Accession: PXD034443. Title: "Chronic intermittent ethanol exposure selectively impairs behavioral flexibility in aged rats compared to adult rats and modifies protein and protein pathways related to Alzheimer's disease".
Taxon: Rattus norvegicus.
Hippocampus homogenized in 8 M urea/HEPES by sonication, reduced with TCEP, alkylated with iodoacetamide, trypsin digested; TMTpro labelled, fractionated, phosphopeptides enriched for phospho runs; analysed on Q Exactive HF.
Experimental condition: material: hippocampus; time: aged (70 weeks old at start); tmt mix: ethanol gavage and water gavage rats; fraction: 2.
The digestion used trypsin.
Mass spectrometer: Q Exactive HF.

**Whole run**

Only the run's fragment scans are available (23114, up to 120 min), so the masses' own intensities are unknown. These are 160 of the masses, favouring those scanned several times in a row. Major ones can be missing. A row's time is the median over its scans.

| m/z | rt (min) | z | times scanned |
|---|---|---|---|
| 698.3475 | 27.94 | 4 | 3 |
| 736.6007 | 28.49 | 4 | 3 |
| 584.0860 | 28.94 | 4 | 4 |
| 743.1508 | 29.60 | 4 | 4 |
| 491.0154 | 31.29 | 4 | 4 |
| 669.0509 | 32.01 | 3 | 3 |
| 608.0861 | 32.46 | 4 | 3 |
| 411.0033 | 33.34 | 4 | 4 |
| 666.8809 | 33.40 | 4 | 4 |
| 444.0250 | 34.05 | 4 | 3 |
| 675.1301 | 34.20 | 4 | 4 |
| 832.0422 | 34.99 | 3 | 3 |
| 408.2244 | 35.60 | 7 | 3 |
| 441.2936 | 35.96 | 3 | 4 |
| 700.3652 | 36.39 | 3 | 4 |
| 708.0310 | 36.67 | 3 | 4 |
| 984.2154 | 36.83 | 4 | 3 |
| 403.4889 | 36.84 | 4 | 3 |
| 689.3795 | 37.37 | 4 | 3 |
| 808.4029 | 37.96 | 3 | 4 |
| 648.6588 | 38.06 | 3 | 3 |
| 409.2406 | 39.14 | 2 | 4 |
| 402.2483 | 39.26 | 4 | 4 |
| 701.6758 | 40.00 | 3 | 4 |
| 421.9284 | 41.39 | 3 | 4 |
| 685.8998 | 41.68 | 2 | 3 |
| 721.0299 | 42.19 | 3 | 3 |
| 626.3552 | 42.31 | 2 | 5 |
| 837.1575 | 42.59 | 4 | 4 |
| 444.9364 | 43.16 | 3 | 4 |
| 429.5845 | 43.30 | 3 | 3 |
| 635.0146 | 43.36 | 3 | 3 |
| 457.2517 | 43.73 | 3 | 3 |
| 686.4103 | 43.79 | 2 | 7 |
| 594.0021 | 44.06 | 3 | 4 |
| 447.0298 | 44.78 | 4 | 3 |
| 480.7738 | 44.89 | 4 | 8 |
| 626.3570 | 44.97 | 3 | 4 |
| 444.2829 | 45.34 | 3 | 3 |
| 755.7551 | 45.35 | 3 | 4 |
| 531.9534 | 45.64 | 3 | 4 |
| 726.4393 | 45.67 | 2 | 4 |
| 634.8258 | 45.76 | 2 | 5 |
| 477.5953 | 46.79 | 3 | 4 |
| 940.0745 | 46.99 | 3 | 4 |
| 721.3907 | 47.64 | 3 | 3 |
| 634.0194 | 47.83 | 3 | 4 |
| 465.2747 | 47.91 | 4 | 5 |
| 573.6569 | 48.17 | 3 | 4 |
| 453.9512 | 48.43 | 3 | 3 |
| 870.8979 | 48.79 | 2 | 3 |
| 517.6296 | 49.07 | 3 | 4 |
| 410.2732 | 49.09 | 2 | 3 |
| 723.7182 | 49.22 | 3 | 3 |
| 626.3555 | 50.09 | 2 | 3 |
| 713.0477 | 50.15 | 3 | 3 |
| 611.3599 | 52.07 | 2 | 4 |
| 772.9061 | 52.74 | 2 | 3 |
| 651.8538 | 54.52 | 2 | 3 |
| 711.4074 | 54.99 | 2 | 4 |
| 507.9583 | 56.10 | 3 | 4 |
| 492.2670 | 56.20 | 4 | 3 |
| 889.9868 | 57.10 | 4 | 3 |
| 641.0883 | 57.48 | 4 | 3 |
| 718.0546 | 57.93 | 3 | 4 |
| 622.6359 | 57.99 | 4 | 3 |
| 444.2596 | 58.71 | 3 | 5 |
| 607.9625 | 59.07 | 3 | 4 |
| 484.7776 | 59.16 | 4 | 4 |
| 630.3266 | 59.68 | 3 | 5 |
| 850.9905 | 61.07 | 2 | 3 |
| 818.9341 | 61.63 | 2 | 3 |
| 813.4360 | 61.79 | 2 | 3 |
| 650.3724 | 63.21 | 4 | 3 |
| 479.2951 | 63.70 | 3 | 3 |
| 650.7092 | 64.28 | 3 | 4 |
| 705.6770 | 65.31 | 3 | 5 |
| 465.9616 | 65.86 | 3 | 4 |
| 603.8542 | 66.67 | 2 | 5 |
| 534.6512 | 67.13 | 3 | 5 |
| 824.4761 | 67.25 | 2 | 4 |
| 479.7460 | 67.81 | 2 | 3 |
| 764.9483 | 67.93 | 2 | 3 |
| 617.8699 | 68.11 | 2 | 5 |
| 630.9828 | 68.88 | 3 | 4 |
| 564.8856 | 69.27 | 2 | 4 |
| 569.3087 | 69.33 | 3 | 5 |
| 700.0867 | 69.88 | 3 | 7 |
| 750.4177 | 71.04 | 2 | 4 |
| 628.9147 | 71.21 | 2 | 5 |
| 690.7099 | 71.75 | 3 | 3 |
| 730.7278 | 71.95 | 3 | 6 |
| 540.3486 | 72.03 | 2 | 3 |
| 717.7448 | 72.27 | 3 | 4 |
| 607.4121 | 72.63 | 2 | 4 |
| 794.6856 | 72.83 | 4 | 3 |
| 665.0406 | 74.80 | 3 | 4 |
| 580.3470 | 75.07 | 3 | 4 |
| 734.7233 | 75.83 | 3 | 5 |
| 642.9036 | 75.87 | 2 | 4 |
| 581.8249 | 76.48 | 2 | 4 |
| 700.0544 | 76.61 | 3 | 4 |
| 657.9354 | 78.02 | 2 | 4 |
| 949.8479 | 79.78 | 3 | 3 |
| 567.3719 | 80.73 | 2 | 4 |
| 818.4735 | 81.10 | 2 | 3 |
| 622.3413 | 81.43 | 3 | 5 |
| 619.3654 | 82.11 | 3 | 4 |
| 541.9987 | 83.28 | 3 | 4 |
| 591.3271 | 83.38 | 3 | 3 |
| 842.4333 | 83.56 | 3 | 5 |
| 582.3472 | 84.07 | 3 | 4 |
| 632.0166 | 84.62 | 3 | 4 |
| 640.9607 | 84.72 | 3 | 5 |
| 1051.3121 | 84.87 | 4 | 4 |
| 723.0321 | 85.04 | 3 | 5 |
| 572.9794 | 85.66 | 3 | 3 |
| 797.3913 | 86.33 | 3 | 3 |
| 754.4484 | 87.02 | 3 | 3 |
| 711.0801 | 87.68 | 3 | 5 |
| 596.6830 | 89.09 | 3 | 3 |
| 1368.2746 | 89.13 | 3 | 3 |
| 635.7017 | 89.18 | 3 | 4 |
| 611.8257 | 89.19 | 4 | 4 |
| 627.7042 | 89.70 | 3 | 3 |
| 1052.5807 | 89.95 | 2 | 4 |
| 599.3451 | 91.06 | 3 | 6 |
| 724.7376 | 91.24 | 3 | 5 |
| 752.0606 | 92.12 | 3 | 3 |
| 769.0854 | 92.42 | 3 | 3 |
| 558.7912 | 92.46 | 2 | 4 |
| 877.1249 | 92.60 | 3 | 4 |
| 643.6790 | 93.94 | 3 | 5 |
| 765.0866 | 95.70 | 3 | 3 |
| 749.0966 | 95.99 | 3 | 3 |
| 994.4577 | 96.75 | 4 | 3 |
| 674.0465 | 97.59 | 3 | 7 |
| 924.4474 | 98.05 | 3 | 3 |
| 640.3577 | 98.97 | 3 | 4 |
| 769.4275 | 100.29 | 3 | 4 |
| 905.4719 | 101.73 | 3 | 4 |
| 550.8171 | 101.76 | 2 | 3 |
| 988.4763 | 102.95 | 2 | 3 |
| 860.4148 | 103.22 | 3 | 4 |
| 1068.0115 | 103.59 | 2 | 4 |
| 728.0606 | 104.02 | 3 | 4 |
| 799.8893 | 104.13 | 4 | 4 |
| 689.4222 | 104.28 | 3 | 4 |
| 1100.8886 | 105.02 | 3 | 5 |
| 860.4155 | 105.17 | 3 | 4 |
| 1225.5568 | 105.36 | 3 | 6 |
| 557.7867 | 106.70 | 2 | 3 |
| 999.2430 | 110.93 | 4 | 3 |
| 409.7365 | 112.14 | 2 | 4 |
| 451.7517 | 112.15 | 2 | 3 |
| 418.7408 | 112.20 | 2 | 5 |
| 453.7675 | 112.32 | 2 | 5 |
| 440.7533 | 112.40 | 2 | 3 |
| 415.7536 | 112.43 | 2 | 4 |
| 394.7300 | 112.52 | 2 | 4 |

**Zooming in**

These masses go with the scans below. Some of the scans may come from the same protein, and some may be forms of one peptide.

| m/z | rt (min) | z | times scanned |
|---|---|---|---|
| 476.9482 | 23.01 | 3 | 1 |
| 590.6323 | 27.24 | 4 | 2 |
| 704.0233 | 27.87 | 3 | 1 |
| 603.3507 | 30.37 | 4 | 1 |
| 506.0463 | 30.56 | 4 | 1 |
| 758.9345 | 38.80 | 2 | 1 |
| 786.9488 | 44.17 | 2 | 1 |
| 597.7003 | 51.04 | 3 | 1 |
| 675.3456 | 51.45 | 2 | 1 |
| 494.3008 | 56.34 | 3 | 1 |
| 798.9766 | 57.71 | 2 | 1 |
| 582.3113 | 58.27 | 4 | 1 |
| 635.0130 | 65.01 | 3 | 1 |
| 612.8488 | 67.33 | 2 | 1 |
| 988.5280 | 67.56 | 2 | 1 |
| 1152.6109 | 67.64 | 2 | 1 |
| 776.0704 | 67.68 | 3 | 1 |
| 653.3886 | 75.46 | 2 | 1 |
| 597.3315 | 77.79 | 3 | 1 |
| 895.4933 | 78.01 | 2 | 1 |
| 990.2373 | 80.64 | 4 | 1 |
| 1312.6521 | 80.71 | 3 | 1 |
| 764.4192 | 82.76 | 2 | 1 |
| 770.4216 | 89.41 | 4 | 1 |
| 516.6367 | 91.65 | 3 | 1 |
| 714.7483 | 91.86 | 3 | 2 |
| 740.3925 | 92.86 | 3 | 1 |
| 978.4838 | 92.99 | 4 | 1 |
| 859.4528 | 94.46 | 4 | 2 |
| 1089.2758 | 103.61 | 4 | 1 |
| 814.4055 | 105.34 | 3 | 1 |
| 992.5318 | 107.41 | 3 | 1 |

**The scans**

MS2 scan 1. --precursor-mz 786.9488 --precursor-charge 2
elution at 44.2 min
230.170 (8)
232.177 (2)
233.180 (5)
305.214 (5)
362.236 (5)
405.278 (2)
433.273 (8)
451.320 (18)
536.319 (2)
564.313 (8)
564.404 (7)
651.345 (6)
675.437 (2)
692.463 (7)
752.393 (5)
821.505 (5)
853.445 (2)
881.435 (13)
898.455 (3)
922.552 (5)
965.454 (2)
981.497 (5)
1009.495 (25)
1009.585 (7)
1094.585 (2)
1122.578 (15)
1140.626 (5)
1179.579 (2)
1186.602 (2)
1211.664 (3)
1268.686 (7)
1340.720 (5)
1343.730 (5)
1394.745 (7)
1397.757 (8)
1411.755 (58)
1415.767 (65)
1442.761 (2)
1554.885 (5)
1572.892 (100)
Peak annotations: 305.214 = tag ion, 362.236 = b1, 405.278 = a2, 433.273 = b2, 451.320 = y1, 536.319 = a3, 564.313 = b3, 564.404 = y2, 651.345 = b4, 675.437 = y3-NH3, 692.463 = y3, 752.393 = b5, 821.505 = y4, 853.445 = a6, 881.435 = b6, 922.552 = y5, 981.497 = a7, 1009.495 = b7, 1009.585 = y6, 1094.585 = a8, 1122.578 = b8, 1140.626 = y7, 1211.664 = y8, 1572.892 = prec
Best hit: (+304.21)-GAMSTEQIK(+304.21) [high, 99%]

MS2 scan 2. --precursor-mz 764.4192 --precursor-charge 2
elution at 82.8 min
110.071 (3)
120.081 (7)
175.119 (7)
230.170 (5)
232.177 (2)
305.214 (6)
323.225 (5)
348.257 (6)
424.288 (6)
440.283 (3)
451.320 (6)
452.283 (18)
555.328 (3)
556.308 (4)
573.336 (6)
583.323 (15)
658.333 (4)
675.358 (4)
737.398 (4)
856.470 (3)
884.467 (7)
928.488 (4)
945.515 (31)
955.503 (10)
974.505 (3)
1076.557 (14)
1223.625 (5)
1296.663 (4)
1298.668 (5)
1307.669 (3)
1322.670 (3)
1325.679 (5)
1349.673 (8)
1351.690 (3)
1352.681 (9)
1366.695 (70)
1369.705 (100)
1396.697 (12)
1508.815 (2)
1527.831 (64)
Peak annotations: 120.081 = imm F, 175.119 = y1, 305.214 = tag ion, 424.288 = a1, 452.283 = b1, 555.328 = a2, 556.308 = y5-NH3, 573.336 = y5, 583.323 = b2, 737.398 = b4, 856.470 = a5, 884.467 = b5, 928.488 = y9-NH3, 945.515 = y9, 955.503 = b6, 1076.557 = y10, 1527.831 = prec
Best hit: (+304.21)-FMPGFAPLTSR [high, 99%]

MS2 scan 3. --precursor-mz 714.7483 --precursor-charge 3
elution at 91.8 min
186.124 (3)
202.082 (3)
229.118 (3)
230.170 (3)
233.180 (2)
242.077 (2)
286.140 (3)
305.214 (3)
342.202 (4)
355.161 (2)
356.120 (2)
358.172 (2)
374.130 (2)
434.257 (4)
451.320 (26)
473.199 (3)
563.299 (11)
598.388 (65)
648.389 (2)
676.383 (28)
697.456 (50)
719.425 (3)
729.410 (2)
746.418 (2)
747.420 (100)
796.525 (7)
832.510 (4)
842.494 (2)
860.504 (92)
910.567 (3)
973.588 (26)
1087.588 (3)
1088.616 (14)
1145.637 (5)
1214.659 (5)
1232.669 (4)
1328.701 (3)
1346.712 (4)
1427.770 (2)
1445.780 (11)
Peak annotations: 202.082 = int(SN), 229.118 = int(LD), 286.140 = int(LDG), 305.214 = tag ion, 342.202 = int(LLD), 358.172 = int(GSNV), 374.130 = int(DGSN), 434.257 = b1, 451.320 = y1, 563.299 = b2, 598.388 = y2, 648.389 = a3, 676.383 = b3, 697.456 = y3, 719.425 = a4, 729.410 = b4-H2O, 747.420 = b4, 796.525 = y4, 832.510 = a5, 842.494 = b5-H2O, 860.504 = b5, 910.567 = y5, 973.588 = b6, 1088.616 = b7, 1145.637 = b8, 1214.659 = b9-H2O, 1232.669 = b9, 1328.701 = b10-H2O, 1346.712 = b10, 1427.770 = b11-H2O, 1445.780 = b11
Best hit: (+304.21)-EELALLDGSNVVFK(+304.21) [high, 99%]

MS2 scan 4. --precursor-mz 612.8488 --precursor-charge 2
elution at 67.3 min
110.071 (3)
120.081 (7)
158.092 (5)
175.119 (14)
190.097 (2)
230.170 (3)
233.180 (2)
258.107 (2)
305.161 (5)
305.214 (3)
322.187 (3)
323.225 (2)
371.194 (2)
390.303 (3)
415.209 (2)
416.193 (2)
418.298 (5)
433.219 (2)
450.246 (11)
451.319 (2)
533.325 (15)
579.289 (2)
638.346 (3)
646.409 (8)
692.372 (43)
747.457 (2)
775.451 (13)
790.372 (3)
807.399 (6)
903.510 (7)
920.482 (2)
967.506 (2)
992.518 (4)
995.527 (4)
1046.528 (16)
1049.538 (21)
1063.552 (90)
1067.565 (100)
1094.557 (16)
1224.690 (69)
Peak annotations: 120.081 = imm F, 158.092 = y1-NH3, 175.119 = y1, 305.161 = y2-NH3, 305.214 = tag ion, 322.187 = y2, 371.194 = int(LEQ), 390.303 = a1, 418.298 = b1, 433.219 = y3-NH3, 450.246 = y3, 533.325 = b2, 579.289 = y4, 646.409 = b3, 692.372 = y5, 747.457 = a4, 775.451 = b4, 790.372 = y6-NH3, 807.399 = y6, 903.510 = b5, 1224.690 = prec
Best hit: (+304.21)-IDLEQFR [fairly high, 90%]; else (+304.21)-IDIEQFR [very low, 10%]
These differ only by I and L, which have the same mass.

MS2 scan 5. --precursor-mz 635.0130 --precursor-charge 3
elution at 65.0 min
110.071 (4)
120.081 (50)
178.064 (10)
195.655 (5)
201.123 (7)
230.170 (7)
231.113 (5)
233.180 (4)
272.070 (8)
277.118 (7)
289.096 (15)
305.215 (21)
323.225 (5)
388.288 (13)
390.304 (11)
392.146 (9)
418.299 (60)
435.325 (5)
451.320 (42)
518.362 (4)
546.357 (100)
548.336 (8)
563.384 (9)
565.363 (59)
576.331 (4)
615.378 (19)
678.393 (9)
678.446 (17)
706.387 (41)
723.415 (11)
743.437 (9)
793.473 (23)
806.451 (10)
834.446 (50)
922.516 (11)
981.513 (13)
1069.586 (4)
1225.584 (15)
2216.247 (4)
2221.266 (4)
Peak annotations: 120.081 = imm F, 277.118 = int(FE), 289.096 = int(QC(+57.02)), 305.215 = tag ion, 390.304 = a1, 392.146 = int(FED), 418.299 = b1, 451.320 = y1, 518.362 = a2, 546.357 = b2, 548.336 = y2-NH3, 565.363 = y2, 678.393 = a3, 678.446 = y3, 706.387 = b3, 793.473 = y4, 806.451 = a4, 834.446 = b4, 922.516 = y5, 981.513 = b5, 1069.586 = y6, 1225.584 = b7
Best hit: (+304.21)-IQC(+57.02)QFEDLNK(+304.21) [high, 99%]

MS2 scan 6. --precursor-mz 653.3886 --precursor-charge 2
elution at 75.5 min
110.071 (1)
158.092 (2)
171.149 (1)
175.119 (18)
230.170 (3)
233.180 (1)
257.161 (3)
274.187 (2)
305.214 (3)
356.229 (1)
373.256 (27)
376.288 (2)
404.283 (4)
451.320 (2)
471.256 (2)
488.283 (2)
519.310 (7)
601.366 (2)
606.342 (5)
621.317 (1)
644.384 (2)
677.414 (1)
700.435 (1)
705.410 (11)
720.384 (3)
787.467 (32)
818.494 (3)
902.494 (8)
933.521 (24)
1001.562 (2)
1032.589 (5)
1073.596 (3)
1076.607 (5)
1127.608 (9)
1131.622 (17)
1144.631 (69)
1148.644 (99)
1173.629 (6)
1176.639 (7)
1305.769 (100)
Peak annotations: 158.092 = y1-NH3, 175.119 = y1, 257.161 = y2-NH3, 274.187 = y2, 305.214 = tag ion, 356.229 = y3-NH3, 373.256 = y3, 376.288 = a1, 404.283 = b1, 471.256 = y4-NH3, 488.283 = y4, 519.310 = b2, 601.366 = y5, 606.342 = b3, 644.384 = prec-H2O^2, 677.414 = a4, 700.435 = y6, 705.410 = b4, 787.467 = y7, 818.494 = b5, 902.494 = y8, 933.521 = b6, 1032.589 = b7, 1305.769 = prec
Best hit: (+304.21)-VDSVLDVVR [high, 99%]

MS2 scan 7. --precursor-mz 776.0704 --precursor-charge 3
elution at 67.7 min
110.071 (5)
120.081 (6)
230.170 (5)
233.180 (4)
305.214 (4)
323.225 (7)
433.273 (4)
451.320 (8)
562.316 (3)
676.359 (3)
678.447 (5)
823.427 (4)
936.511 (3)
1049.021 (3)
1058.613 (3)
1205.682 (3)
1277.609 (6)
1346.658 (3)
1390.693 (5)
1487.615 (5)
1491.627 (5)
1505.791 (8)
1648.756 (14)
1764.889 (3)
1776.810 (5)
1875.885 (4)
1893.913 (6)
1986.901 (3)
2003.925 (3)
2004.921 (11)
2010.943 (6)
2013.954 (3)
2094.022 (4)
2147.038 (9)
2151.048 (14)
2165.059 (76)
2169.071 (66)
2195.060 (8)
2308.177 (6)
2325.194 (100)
Peak annotations: 120.081 = imm F, 305.214 = tag ion, 433.273 = b1, 451.320 = y1, 562.316 = b2, 676.359 = b3, 678.447 = y3, 823.427 = b4, 936.511 = b5, 1277.609 = y9, 1390.693 = y10, 1648.756 = b12, 1764.889 = y13, 1776.810 = b13, 1875.885 = b14
Best hit: (+304.21)-QENFILGSC(+57.02)GTDQVK(+304.21) + a sodium ion in place of a proton (+21.982 Da) (site open) [fairly high, 90%]

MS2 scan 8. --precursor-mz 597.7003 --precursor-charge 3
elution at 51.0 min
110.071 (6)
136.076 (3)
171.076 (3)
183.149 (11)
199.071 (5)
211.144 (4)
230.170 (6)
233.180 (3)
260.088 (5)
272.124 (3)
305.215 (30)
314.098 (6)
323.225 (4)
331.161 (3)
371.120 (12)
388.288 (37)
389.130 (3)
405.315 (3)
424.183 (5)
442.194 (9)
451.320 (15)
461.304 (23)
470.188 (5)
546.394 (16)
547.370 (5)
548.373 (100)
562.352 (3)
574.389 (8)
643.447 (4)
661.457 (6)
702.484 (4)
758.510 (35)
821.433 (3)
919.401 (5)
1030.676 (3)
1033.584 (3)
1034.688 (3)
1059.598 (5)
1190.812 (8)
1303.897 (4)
Peak annotations: 183.149 = int(PL-CO), 199.071 = b2-H2O, 211.144 = int(PL), 260.088 = int(SDG), 272.124 = int(DGV), 305.215 = tag ion, 314.098 = b3-H2O, 371.120 = b4-H2O, 389.130 = b4, 451.320 = y1, 470.188 = b5-H2O, 546.394 = int(LK(+304.21)), 548.373 = y2, 643.447 = y3-H2O, 661.457 = y3, 702.484 = int(GVLK(+304.21)), 758.510 = y4, 1033.584 = b7, 1190.812 = y5, 1303.897 = y6
Best hit: ESDGVLK(+304.21)PLPK(+304.21) [high, 99%]

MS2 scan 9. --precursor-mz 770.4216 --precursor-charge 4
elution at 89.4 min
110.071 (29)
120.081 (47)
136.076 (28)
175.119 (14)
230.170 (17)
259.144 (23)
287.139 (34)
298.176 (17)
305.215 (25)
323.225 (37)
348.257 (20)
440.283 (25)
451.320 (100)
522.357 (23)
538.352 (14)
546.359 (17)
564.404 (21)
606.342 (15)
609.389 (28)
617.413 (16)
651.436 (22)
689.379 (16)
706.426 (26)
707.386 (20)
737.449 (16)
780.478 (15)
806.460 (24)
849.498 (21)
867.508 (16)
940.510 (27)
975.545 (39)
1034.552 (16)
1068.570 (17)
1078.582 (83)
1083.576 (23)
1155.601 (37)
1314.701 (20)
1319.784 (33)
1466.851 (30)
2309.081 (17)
Peak annotations: 305.215 = tag ion, 451.320 = y1, 522.357 = y2, 546.359 = b2, 609.389 = y3, 737.449 = y5, 975.545 = b6, 1314.701 = b9
Best hit: (+304.21)-QLIDSNPNQPLVILEM(+15.99)ESGASAK(+304.21) [fairly high, 90%]

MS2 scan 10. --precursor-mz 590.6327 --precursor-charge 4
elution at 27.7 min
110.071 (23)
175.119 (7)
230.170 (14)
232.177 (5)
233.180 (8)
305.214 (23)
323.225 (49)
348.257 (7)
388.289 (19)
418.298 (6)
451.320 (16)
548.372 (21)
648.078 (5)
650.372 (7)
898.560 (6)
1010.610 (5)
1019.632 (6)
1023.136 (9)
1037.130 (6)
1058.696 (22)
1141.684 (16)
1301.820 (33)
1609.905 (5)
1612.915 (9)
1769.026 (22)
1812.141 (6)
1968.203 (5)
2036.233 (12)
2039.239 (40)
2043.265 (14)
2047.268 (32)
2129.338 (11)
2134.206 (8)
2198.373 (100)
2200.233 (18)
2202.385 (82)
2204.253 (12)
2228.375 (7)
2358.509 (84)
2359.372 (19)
Peak annotations: 110.071 = imm H, 305.214 = tag ion, 418.298 = b1, 451.320 = y1, 548.372 = y2, 648.078 = y9^3, 1058.696 = b4, 1301.820 = y6, 1812.141 = b8
Best hit: (+304.21)-IAHK(+304.21)PHSK(+304.21)PK(+304.21) [fairly high, 90%]

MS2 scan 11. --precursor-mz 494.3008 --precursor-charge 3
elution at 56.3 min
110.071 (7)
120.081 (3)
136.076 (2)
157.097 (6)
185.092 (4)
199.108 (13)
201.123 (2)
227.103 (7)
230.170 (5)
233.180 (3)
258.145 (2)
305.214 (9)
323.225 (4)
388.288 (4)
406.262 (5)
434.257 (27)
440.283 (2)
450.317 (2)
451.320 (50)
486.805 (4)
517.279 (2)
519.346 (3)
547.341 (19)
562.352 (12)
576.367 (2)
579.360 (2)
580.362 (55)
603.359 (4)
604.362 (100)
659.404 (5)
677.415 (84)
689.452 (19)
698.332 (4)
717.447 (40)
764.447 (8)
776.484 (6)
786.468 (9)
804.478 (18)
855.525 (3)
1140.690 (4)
Peak annotations: 157.097 = int(SP-CO), 185.092 = int(SP), 199.108 = int(PE-CO), 201.123 = int(LS), 227.103 = int(PE), 258.145 = int(GLS), 305.214 = tag ion, 406.262 = a1, 434.257 = b1, 451.320 = y1, 519.346 = a2, 547.341 = b2, 562.352 = y2-H2O, 576.367 = a3, 580.362 = y2, 604.362 = b3, 659.404 = y3-H2O, 677.415 = y3, 689.452 = a4, 717.447 = b4, 764.447 = y4, 776.484 = a5, 786.468 = b5-H2O, 804.478 = b5
Best hit: (+304.21)-ELGLSPEK(+304.21) [high, 99%]

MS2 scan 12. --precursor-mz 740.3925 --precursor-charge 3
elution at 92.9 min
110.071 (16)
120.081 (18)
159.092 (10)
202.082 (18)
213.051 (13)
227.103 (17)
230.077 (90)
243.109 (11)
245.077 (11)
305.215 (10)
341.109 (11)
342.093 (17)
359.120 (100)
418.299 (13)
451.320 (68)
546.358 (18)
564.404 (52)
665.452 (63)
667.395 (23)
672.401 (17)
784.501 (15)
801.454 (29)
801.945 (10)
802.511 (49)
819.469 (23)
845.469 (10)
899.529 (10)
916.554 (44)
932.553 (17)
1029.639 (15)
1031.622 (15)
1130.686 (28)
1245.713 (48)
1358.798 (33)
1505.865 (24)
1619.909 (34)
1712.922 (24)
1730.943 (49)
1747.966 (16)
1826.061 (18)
Peak annotations: 110.071 = imm H, 120.081 = imm F, 202.082 = a2, 213.051 = b2-NH3, 230.077 = b2, 243.109 = int(QN), 245.077 = int(DE), 305.215 = tag ion, 341.109 = b3-H2O, 342.093 = b3-NH3, 359.120 = b3, 451.320 = y1, 564.404 = y2, 665.452 = y3, 784.501 = y4-H2O, 801.454 = y11-H2O^2, 801.945 = y11-NH3^2, 802.511 = y4, 899.529 = y5-NH3, 916.554 = y5, 1029.639 = y6, 1130.686 = y7, 1245.713 = y8, 1358.798 = y9, 1505.865 = y10, 1619.909 = y11, 1730.943 = y12-NH3, 1747.966 = y12
Best hit: NDEIQNFIDTLNHTLK(+304.21) [high, 99%]

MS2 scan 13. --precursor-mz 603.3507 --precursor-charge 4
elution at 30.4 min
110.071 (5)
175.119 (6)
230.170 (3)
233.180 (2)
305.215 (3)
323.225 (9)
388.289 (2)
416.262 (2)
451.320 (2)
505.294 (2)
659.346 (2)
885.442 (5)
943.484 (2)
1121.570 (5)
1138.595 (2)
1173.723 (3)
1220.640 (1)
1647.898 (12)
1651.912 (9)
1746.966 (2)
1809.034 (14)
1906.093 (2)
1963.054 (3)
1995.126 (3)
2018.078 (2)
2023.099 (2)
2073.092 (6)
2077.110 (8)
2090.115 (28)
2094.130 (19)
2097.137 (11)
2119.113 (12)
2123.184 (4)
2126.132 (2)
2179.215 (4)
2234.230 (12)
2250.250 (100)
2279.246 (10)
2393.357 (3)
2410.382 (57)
Peak annotations: 110.071 = imm H, 175.119 = y1, 305.215 = tag ion, 416.262 = y3, 505.294 = b2, 659.346 = y5, 885.442 = y7, 1121.570 = y9-NH3, 1138.595 = y9, 1173.723 = b5, 1220.640 = y10-NH3, 1906.093 = y13, 1995.126 = b12, 2123.184 = b13, 2410.382 = prec
Best hit: (+304.21)-AEVHK(+304.21)VPRPENEQLR [fairly high, 90%]

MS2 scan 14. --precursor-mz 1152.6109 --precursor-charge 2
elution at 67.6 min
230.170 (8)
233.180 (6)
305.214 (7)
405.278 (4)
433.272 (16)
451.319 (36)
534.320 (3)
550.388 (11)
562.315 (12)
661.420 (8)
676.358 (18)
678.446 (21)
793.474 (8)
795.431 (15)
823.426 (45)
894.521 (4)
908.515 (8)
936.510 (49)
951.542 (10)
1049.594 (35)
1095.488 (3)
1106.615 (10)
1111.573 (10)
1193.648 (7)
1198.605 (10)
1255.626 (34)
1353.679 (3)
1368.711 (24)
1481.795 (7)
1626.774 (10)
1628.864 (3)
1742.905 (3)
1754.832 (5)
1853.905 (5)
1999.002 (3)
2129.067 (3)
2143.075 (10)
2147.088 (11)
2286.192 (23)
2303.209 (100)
Against scan 7, this peptide measures about 21.98 Da lighter. Shared peaks include that scan's b1, b2, b3, b4, b5, y1 and y3. Moved by the same mass: scan 7's b12 to 1626.774, b13 to 1754.832, b14 to 1853.905, y9 to 1255.626, y10 to 1368.711.
Peak annotations: 305.214 = tag ion, 405.278 = a1, 433.272 = b1, 451.319 = y1, 534.320 = a2, 550.388 = y2, 562.315 = b2, 661.420 = y3-NH3, 676.358 = b3, 678.446 = y3, 793.474 = y4, 795.431 = a4, 823.426 = b4, 894.521 = y5, 908.515 = a5, 936.510 = b5, 951.542 = y6, 1049.594 = b6, 1106.615 = b7, 1111.573 = y7, 1193.648 = b8, 1198.605 = y8, 1255.626 = y9, 1353.679 = b9, 1368.711 = y10, 1481.795 = y11, 1626.774 = b12, 1628.864 = y12, 1742.905 = y13, 1754.832 = b13, 1853.905 = b14
Best hit: (+304.21)-QENFILGSC(+57.02)GTDQVK(+304.21) [high, 99%]

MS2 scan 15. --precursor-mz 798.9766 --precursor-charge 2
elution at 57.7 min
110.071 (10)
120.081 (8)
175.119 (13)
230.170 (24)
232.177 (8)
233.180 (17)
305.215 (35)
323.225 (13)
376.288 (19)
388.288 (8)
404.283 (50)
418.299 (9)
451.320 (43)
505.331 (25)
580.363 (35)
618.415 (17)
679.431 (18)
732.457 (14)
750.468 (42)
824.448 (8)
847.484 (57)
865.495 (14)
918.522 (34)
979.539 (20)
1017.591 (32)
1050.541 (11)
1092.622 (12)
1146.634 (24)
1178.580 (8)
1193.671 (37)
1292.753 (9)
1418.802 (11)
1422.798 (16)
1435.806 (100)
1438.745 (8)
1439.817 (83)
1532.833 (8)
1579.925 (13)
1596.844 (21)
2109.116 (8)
Peak annotations: 305.215 = tag ion, 376.288 = a1, 404.283 = b1, 451.320 = y1, 505.331 = b2, 580.363 = y2, 618.415 = b3, 679.431 = y3, 732.457 = b4, 750.468 = y4, 847.484 = b5, 865.495 = y5, 918.522 = b6, 979.539 = y6, 1017.591 = b7, 1092.622 = y7, 1146.634 = b8, 1193.671 = y8
Best hit: (+304.21)-VTLNDAVEK(+304.21) [high, 99%]

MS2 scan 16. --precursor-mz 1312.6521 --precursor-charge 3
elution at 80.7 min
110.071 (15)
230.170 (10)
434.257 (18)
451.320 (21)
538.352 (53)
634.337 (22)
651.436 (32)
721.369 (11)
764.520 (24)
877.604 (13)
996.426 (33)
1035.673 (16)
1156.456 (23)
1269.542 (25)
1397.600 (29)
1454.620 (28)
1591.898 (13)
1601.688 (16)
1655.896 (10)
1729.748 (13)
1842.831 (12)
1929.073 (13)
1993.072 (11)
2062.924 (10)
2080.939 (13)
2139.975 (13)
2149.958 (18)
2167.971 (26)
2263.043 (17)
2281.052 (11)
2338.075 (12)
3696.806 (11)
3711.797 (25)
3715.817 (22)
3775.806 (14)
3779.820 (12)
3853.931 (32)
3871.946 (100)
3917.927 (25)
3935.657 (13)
Peak annotations: 110.071 = imm H, 434.257 = b1, 451.320 = y1, 538.352 = y2, 634.337 = b3, 651.436 = y3, 721.369 = b4, 764.520 = y4, 877.604 = y5, 996.426 = b6, 1035.673 = y7, 1156.456 = b7, 1269.542 = b8, 1397.600 = b9, 1454.620 = b10, 1591.898 = y15-CH4SO, 1601.688 = b11, 1655.896 = y15, 1729.748 = b12, 1842.831 = b13, 1929.073 = y18-CH4SO, 1993.072 = y18, 2062.924 = b15-H2O, 2080.939 = b15, 2139.975 = a16, 2149.958 = b16-H2O, 2167.971 = b16, 2263.043 = b17-H2O, 2281.052 = b17, 2338.075 = b18
Best hit: (+304.21)-EAESC(+57.02)DC(+57.02)LQGFQLTHSLGGGTGSGM(+15.99)GTLLISK(+304.21) [high, 99%]

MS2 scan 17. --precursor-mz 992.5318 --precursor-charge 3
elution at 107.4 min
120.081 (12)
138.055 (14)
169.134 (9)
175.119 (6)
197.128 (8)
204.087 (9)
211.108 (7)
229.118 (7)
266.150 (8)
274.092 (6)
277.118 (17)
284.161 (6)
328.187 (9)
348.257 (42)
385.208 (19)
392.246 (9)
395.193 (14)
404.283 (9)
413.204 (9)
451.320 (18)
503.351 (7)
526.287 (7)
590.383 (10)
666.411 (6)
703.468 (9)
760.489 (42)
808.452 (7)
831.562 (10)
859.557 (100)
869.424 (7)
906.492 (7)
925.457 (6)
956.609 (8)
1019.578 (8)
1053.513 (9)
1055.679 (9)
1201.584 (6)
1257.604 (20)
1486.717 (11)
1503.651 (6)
Peak annotations: 120.081 = imm F, 169.134 = int(VP-CO), 197.128 = int(VP), 229.118 = int(LD), 266.150 = int(PVS-H2O), 277.118 = y2-H2O, 284.161 = int(PVS), 404.283 = b1, 413.204 = int(PVSE), 503.351 = b2, 526.287 = int(PVSEL), 590.383 = b3, 703.468 = b4, 760.489 = b5, 831.562 = a6, 859.557 = b6, 956.609 = b7, 1055.679 = b8
Best hit: (+304.21)-VVSIGVPVSELLDDPSGPAGSLTSVEF [fairly high, 90%]

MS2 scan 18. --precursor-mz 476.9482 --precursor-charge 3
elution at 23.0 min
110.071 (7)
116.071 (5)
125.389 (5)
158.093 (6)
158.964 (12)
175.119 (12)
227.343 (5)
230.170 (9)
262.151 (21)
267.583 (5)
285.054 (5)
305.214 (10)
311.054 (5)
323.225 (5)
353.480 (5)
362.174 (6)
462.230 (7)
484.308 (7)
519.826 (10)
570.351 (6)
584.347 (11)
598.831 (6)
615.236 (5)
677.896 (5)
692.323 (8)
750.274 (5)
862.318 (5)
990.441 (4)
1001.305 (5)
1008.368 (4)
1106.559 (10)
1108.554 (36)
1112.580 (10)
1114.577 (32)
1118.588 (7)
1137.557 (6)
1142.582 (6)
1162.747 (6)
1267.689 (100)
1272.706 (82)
Peak annotations: 158.093 = y1-NH3, 175.119 = y1, 262.151 = y2, 305.214 = tag ion, 462.230 = y4, 484.308 = b3^2, 519.826 = b4^2, 584.347 = b5^2, 692.323 = y6
Best hit: (+304.21)-K(+304.21)TEAESR [high, 98%]

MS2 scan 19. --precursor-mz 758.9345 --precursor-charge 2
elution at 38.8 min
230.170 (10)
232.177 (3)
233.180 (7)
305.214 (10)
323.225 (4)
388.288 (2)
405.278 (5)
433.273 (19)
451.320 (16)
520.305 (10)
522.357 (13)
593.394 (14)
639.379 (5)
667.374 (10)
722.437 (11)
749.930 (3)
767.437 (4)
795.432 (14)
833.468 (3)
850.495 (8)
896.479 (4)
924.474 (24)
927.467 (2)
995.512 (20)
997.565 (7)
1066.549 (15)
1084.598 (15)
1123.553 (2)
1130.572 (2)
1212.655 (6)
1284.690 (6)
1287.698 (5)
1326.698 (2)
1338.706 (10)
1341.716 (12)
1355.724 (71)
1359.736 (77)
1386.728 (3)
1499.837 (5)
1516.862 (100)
Peak annotations: 305.214 = tag ion, 405.278 = a1, 433.273 = b1, 451.320 = y1, 520.305 = b2, 522.357 = y2, 593.394 = y3, 639.379 = a3, 667.374 = b3, 722.437 = y4, 749.930 = prec-H2O^2, 767.437 = a4, 795.432 = b4, 833.468 = y5-NH3, 850.495 = y5, 896.479 = a5, 924.474 = b5, 995.512 = b6, 997.565 = y6, 1066.549 = b7, 1084.598 = y7, 1516.862 = prec
Best hit: (+304.21)-QSFQEAAK(+304.21) [high, 99%]

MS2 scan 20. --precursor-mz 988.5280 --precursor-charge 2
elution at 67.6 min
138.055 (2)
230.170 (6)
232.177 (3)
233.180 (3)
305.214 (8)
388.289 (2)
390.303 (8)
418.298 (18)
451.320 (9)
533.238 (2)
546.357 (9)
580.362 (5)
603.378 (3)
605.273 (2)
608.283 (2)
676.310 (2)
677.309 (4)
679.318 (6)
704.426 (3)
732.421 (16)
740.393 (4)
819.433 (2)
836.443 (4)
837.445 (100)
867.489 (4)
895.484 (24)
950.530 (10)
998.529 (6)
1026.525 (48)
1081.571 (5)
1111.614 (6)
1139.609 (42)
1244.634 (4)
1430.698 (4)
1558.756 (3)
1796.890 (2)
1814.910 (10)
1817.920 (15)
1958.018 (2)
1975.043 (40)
Peak annotations: 305.214 = tag ion, 390.303 = a1, 418.298 = b1, 451.320 = y1, 546.357 = b2, 580.362 = y2, 603.378 = b3, 704.426 = a4, 732.421 = b4, 740.393 = y3, 819.433 = y4-H2O, 837.445 = y4, 867.489 = a5, 895.484 = b5, 950.530 = y5, 998.529 = a6, 1026.525 = b6, 1081.571 = y6, 1111.614 = a7, 1139.609 = b7, 1244.634 = y7, 1430.698 = y9, 1558.756 = y10
Best hit: (+304.21)-IQGEYMIPC(+57.02)EK(+304.21) [high, 99%]

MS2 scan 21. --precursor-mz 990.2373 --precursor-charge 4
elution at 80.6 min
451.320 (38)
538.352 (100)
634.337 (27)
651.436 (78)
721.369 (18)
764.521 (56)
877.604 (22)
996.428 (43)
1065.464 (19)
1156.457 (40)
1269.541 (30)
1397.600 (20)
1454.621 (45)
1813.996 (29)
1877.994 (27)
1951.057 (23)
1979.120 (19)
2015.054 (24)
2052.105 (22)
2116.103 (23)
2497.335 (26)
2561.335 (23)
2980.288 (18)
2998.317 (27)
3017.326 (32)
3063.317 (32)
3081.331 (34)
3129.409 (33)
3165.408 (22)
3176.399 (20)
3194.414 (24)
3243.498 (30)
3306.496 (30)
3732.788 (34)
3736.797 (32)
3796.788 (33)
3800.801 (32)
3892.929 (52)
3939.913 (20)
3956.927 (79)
Peak annotations: -
Best hit: unidentified

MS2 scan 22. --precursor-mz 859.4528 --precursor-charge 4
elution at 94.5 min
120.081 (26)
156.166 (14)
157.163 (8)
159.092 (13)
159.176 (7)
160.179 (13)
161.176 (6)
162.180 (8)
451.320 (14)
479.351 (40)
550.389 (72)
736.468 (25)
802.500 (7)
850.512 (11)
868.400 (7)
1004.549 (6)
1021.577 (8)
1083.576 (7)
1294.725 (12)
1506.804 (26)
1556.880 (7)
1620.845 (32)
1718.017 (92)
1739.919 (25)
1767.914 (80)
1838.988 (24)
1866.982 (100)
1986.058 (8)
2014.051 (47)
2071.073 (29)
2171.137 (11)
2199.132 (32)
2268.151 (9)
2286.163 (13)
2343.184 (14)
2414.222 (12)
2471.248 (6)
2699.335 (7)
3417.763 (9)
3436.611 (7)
Peak annotations: 120.081 = imm F, 159.092 = imm W, 451.320 = y1, 1294.725 = b9, 1506.804 = b11, 1620.845 = b12, 1739.919 = a13, 1767.914 = b13
Best hit: (+304.21)-SGPFGQLFRPDNFIFGQTGAGNNWAK(+304.21) [low, 60%]

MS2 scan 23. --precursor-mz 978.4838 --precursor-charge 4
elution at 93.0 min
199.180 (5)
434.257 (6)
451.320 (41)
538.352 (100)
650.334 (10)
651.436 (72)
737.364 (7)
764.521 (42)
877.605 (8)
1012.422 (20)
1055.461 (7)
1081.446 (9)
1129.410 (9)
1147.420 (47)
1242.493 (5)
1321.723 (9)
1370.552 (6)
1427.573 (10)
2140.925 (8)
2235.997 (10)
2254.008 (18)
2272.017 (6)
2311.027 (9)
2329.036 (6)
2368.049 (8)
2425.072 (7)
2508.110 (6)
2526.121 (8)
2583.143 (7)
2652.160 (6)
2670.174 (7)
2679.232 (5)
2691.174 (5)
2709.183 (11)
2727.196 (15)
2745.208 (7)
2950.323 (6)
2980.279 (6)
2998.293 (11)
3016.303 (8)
Peak annotations: 434.257 = b1, 451.320 = y1, 538.352 = y2, 651.436 = y3, 764.521 = y4, 877.605 = y5, 1129.410 = b7-H2O, 1147.420 = b7, 1242.493 = b8-H2O, 1370.552 = b9-H2O, 1427.573 = b10-H2O, 2140.925 = b16-H2O, 2254.008 = b17-H2O, 2272.017 = b17, 2311.027 = b18-H2O, 2329.036 = b18, 2368.049 = b19-H2O, 2425.072 = b20-H2O, 2526.121 = b21-H2O, 2583.143 = b22-H2O, 2670.174 = b23-H2O, 2727.196 = b24-H2O, 2745.208 = b24, 3016.303 = b27-H2O
Best hit: (+304.21)-EAESC(+47.98)DC(+57.02)LQGFQLTHSLGGGTGSGMGTLLISK(+304.21) [very low, 35%]

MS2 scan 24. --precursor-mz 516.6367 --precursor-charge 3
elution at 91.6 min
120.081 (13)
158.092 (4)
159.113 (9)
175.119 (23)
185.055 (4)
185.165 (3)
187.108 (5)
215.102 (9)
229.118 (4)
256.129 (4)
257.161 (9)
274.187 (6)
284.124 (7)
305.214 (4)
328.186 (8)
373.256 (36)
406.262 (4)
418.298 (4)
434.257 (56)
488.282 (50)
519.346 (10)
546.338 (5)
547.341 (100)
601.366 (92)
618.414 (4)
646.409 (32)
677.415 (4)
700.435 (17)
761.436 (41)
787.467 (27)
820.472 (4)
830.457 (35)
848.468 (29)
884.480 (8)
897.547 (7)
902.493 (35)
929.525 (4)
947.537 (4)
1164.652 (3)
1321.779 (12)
Relative to scan 6, this peptide measures about 242.13 Da heavier. Recurring here: scan 6's y1, y2, y3, y4, y5, y6, y7 and y8. Moved by the same mass: scan 6's b1 to 646.409 (b3 here), b2 to 761.436 (b4 here), b3 to 848.468 (b5 here), b4 to 947.537 (b6 here).
Peak annotations: 158.092 = y1-NH3, 159.113 = int(SV-CO), 175.119 = y1, 187.108 = int(SV), 215.102 = int(VD), 229.118 = int(LD), 257.161 = y2-NH3, 274.187 = y2, 305.214 = tag ion, 328.186 = int(LVD), 373.256 = y3, 406.262 = a1, 434.257 = b1, 488.282 = y4, 519.346 = a2, 547.341 = b2, 601.366 = y5, 618.414 = a3, 646.409 = b3, 700.435 = y6, 761.436 = b4, 787.467 = y7, 820.472 = a5, 830.457 = b5-H2O, 848.468 = b5, 884.480 = y8-H2O, 902.493 = y8, 929.525 = b6-H2O, 947.537 = b6
Best hit: (+304.21)-ELVDSVLDVVR [high, 99%]

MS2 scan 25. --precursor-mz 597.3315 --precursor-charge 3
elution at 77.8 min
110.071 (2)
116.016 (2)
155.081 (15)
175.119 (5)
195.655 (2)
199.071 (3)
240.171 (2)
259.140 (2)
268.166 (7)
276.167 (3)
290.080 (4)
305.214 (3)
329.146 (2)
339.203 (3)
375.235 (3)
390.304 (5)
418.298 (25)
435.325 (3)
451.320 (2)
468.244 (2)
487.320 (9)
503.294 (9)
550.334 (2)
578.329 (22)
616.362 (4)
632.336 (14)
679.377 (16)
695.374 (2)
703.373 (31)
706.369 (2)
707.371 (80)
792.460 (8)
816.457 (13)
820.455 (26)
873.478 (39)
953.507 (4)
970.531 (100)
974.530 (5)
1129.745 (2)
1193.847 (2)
Peak annotations: 155.081 = int(PG), 175.119 = y1, 259.140 = y2-NH3, 268.166 = int(LPG), 276.167 = y2, 290.080 = int(C(+57.02)E), 305.214 = tag ion, 329.146 = int(AEQ), 339.203 = int(PGLA), 375.235 = y3, 390.304 = a1, 418.298 = b1, 468.244 = int(PGLAE), 503.294 = y4, 550.334 = a2, 578.329 = b2, 632.336 = y5, 679.377 = a3, 703.373 = y6, 707.371 = b3, 792.460 = a4, 816.457 = y7, 820.455 = b4, 873.478 = y8, 953.507 = y9-NH3, 970.531 = y9, 974.530 = b6
Best hit: (+304.21)-IC(+57.02)ELPGLAEQVTR [high, 99%]

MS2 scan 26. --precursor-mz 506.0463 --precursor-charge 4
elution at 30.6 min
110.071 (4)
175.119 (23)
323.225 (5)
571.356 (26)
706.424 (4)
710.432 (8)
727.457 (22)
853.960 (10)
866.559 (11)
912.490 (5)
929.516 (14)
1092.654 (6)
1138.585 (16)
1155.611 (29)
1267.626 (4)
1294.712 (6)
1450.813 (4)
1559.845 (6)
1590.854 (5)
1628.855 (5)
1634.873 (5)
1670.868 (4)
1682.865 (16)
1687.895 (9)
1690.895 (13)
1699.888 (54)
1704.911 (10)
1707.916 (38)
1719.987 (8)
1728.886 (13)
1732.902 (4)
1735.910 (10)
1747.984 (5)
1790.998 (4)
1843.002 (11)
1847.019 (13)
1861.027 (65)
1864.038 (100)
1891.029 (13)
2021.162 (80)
Peak annotations: 175.119 = y1, 571.356 = y5, 710.432 = y6-NH3, 727.457 = y6, 866.559 = b2, 912.490 = y8-NH3, 929.516 = y8, 1092.654 = b4, 1138.585 = y10-NH3, 1155.611 = y10, 1267.626 = y11-NH3, 1294.712 = b6, 1450.813 = b7, 1719.987 = a10, 1747.984 = b10, 2021.162 = prec
Best hit: (+304.21)-K(+304.21)EPESDRPSLVR [high, 99%]

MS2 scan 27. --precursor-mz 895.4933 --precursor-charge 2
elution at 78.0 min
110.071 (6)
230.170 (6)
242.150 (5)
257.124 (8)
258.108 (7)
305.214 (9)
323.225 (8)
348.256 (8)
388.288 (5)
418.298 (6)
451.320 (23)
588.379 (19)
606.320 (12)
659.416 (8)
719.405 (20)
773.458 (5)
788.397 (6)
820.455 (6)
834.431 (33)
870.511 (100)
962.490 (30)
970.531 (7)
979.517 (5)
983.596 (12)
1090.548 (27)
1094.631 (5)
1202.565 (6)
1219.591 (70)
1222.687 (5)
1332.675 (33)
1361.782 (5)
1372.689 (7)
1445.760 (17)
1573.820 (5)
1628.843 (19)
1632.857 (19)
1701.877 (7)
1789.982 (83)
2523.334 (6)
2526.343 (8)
Same neutral mass as scan 25, in a different charge state and at about the same time. Recurring here: scan 25's b1, b4 and y9.
Peak annotations: 305.214 = tag ion, 418.298 = b1, 820.455 = b4, 970.531 = y9, 1372.689 = y12, 1789.982 = prec
Best hit: (+304.21)-IC(+57.02)ELPGLAEQVTR [low, 60%]

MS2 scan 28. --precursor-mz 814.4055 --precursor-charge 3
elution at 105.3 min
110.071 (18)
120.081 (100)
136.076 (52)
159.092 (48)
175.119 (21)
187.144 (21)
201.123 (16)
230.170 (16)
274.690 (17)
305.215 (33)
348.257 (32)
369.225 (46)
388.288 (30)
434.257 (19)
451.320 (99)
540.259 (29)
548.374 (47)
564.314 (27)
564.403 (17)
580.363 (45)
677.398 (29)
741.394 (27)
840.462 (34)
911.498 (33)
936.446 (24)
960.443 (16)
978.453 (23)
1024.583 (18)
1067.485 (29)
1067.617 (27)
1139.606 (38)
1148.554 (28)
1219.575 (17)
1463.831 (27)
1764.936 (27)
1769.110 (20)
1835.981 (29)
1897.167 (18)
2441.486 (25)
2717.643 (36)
Peak annotations: 175.119 = y1, 305.215 = tag ion, 434.257 = b1, 936.446 = y8, 960.443 = b6-H2O, 978.453 = b6, 1067.485 = y9, 1148.554 = b8
Best hit: (+304.21)-EPGC(+57.02)ETIGLLMSSMDDLIR [fairly high, 90%]

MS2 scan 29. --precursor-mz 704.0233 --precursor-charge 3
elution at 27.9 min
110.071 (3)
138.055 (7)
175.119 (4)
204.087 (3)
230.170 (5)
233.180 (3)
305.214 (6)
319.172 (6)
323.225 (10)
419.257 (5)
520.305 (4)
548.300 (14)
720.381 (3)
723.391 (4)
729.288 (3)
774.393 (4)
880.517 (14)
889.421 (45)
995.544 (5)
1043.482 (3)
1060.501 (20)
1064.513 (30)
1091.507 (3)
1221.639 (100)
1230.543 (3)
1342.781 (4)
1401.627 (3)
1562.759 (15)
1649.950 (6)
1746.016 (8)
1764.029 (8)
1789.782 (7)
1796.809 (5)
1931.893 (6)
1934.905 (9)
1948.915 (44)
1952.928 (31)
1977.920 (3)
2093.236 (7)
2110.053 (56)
Peak annotations: 175.119 = y1, 305.214 = tag ion, 319.172 = y3, 419.257 = b1, 520.305 = a2, 548.300 = b2, 774.393 = b4, 880.517 = y5, 889.421 = b5, 995.544 = y6, 1221.639 = y8, 1230.543 = b8, 1562.759 = y11, 2110.053 = prec
Best hit: (+304.21)-NEPEDPEDK(+304.21)EGSR [high, 99%]

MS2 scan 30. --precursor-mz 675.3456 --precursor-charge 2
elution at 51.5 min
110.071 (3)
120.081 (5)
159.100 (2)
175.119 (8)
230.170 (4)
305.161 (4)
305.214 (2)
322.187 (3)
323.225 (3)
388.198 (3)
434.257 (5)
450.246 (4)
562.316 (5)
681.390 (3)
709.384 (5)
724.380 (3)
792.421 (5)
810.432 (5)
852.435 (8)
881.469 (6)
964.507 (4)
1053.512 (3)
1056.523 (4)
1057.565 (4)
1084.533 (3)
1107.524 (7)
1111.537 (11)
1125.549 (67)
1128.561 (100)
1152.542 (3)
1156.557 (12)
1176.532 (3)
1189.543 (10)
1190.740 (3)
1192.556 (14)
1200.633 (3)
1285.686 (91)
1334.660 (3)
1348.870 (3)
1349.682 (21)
Peak annotations: 120.081 = imm F, 175.119 = y1, 305.161 = y2-NH3, 305.214 = tag ion, 322.187 = y2, 434.257 = b1, 562.316 = b2, 681.390 = a3, 709.384 = b3, 724.380 = y6-CH4SO, 792.421 = b4-H2O, 810.432 = b4, 852.435 = y7-CH4SO, 881.469 = b5, 964.507 = b6-CH4SO, 1349.682 = prec
Best hit: (+304.21)-EQFTAM(+15.99)FR [fairly high, 90%]

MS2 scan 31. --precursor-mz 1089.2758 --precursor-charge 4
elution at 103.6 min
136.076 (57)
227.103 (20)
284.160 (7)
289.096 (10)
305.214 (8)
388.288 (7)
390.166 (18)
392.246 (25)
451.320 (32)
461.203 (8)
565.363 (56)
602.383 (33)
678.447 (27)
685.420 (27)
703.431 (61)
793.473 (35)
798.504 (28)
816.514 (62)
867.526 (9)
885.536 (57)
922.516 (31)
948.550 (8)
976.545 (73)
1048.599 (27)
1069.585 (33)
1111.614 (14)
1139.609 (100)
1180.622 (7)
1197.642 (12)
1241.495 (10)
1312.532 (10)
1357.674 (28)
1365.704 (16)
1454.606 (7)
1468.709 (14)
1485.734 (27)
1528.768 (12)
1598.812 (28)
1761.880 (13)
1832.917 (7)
Against scan 5, the neutral mass is about 2451.06 Da heavier. Recurring here: scan 5's y1, y2, y3, y4, y5 and y6.
Peak annotations: 136.076 = imm Y, 227.103 = int(PE), 289.096 = int(QC(+57.02)), 305.214 = tag ion, 390.166 = int(YPE), 392.246 = b1, 451.320 = y1, 461.203 = int(PEYA), 565.363 = y2, 602.383 = b3, 678.447 = y3, 685.420 = b4-H2O, 703.431 = b4, 793.473 = y4, 798.504 = b5-H2O, 816.514 = b5, 922.516 = y5, 948.550 = a6, 976.545 = b6, 1069.585 = y6, 1111.614 = a7, 1139.609 = b7, 1180.622 = y7-NH3, 1197.642 = y7, 1357.674 = y8, 1365.704 = b9, 1468.709 = y9-NH3, 1485.734 = y9, 1528.768 = b10, 1598.812 = y10, 1761.880 = y11, 1832.917 = y12
Best hit: (+304.21)-SPLTIC(+57.02)YPEYAGSNTYEEAAAYIQC(+57.02)QFEDLNK(+304.21) [high, 99%]

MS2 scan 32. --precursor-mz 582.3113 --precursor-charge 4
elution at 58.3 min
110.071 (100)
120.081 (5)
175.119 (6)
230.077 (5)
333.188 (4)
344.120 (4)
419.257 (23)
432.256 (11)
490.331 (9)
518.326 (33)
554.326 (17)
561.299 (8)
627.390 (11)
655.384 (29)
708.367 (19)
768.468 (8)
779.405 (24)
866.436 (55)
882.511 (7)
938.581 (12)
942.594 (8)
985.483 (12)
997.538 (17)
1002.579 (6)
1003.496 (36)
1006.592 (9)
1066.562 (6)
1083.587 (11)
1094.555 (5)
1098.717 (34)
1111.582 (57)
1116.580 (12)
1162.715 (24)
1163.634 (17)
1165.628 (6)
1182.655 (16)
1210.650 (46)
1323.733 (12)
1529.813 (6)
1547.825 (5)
Peak annotations: 110.071 = imm H, 120.081 = imm F, 175.119 = y1, 230.077 = int(ND), 333.188 = y3, 344.120 = int(NDN), 419.257 = b1, 432.256 = y4, 490.331 = a2, 518.326 = b2, 561.299 = y5, 627.390 = a3, 655.384 = b3, 708.367 = y6, 768.468 = b4, 779.405 = y7, 866.436 = y8, 882.511 = b5, 985.483 = y9-H2O, 997.538 = b6, 1003.496 = y9, 1083.587 = a7, 1094.555 = b7-NH3, 1111.582 = b7, 1116.580 = y10, 1182.655 = a8, 1210.650 = b8, 1323.733 = b9, 1529.813 = b11-H2O, 1547.825 = b11
Best hit: (+304.21)-NVHINDNVLHSAFEVGTR [high, 99%]

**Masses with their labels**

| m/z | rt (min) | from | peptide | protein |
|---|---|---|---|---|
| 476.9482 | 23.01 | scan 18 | (+304.21)-K(+304.21)TEAESR | Acat2 |
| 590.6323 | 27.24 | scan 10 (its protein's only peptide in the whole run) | (+304.21)-IAHK(+304.21)PHSK(+304.21)PK(+304.21) | Uri1 (rests on one peptide) |
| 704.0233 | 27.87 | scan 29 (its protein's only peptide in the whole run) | (+304.21)-NEPEDPEDK(+304.21)EGSR | Zmynd8 (rests on one peptide) |
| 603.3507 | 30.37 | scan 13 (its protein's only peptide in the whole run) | (+304.21)-AEVHK(+304.21)VPRPENEQLR | Lsm14a (rests on one peptide) |
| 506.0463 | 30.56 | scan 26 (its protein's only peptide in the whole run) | (+304.21)-K(+304.21)EPESDRPSLVR | Eif4enif1 (rests on one peptide) |
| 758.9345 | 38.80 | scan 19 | (+304.21)-QSFQEAAK(+304.21) | Rit2 |
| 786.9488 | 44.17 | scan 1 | (+304.21)-GAMSTEQIK(+304.21) | Aars1 |
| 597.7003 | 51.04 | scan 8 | ESDGVLK(+304.21)PLPK(+304.21) | Aars1 |
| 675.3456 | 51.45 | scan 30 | (+304.21)-EQFTAM(+15.99)FR | Tubb4b (or a close relative) |
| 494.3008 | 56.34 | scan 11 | (+304.21)-ELGLSPEK(+304.21) | Acat2 |
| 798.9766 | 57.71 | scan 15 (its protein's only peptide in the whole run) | (+304.21)-VTLNDAVEK(+304.21) | Macf1 (rests on one peptide) |
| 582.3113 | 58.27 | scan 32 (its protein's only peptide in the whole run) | (+304.21)-NVHINDNVLHSAFEVGTR | Gfus (rests on one peptide) |
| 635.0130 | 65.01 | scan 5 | (+304.21)-IQC(+57.02)QFEDLNK(+304.21) | Gnai1 |
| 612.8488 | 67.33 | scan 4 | (+304.21)-IDLEQFR | Rit2 |
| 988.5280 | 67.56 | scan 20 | (+304.21)-IQGEYMIPC(+57.02)EK(+304.21) | Ctsd |
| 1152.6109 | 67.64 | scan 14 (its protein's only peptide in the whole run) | (+304.21)-QENFILGSC(+57.02)GTDQVK(+304.21) | Rogdi (rests on one peptide) |
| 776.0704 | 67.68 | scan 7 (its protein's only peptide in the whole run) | (+304.21)-QENFILGSC(+57.02)GTDQVK(+304.21) + a sodium ion in place of a proton (+21.982 Da) (site open) | Rogdi (rests on one peptide) |
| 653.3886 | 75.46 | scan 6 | (+304.21)-VDSVLDVVR | Tubb4b (or a close relative) |
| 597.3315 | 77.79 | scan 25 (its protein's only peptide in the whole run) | (+304.21)-IC(+57.02)ELPGLAEQVTR | Mavs (rests on one peptide) |
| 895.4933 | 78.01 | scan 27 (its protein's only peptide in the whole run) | (+304.21)-IC(+57.02)ELPGLAEQVTR (uncertain) | Mavs, if the peptide is right (rests on one peptide) |
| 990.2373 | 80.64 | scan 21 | unlabelled | - |
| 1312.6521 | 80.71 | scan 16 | (+304.21)-EAESC(+57.02)DC(+57.02)LQGFQLTHSLGGGTGSGM(+15.99)GTLLISK(+304.21) | Tubb4b (or a close relative) |
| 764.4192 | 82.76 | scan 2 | (+304.21)-FMPGFAPLTSR | Tubb4b (or a close relative) |
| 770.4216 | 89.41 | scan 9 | (+304.21)-QLIDSNPNQPLVILEM(+15.99)ESGASAK(+304.21) | Aars1 |
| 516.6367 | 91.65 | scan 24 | (+304.21)-ELVDSVLDVVR | Tubb4b (or a close relative) |
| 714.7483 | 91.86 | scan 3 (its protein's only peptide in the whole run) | (+304.21)-EELALLDGSNVVFK(+304.21) | Prefoldin subunit 6 (A0A8I6GI92) (rests on one peptide) |
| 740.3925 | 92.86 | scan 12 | NDEIQNFIDTLNHTLK(+304.21) | Fsd1l |
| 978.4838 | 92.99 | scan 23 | (+304.21)-EAESC(+47.98)DC(+57.02)LQGFQLTHSLGGGTGSGMGTLLISK(+304.21) (only a guess) | Tubb4b (or a close relative), if the peptide is right |
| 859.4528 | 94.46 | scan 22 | (+304.21)-SGPFGQLFRPDNFIFGQTGAGNNWAK(+304.21) (uncertain) | a variant or close relative of Tubb4b, if the peptide is right |
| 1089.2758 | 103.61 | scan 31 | (+304.21)-SPLTIC(+57.02)YPEYAGSNTYEEAAAYIQC(+57.02)QFEDLNK(+304.21) | Gnai1 |
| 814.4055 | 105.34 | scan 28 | (+304.21)-EPGC(+57.02)ETIGLLMSSMDDLIR | Egln1 |
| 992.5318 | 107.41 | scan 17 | (+304.21)-VVSIGVPVSELLDDPSGPAGSLTSVEF | Aars1 |

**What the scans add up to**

- Scans 1, 8, 9 and 17: 4 peptides of Alanine--tRNA ligase, cytoplasmic (Aars1, P50475). These scans cover residues 225-235, 642-650, 696-722 and 847-869 of its 968 residues.
- Scans 2, 6, 16, 24 and 30: 5 peptides of Tubulin beta-4B chain (Tubb4b, Q6P9T8). These scans cover residues 111-121, 123-154, 266-276 and 383-390 of its 445 residues. Each could also come from a close relative. Scans 22 and 23 may belong here too.
- Scans 4 and 19: 2 peptides of GTP-binding protein Rit2 (Rit2, Q5BJQ5). These scans cover residues 105-112 and 135-141 of its 217 residues.
- Scans 5 and 31: 2 peptides of Guanine nucleotide-binding protein G(i) subunit alpha-1 (Gnai1, P10824). These scans cover residues 281-312 of its 354 residues.
- Scans 11 and 18: 2 peptides of Acetyl-CoA acetyltransferase, cytosolic (Acat2, Q5XI22). These scans cover residues 266-272 and 334-341 of its 397 residues.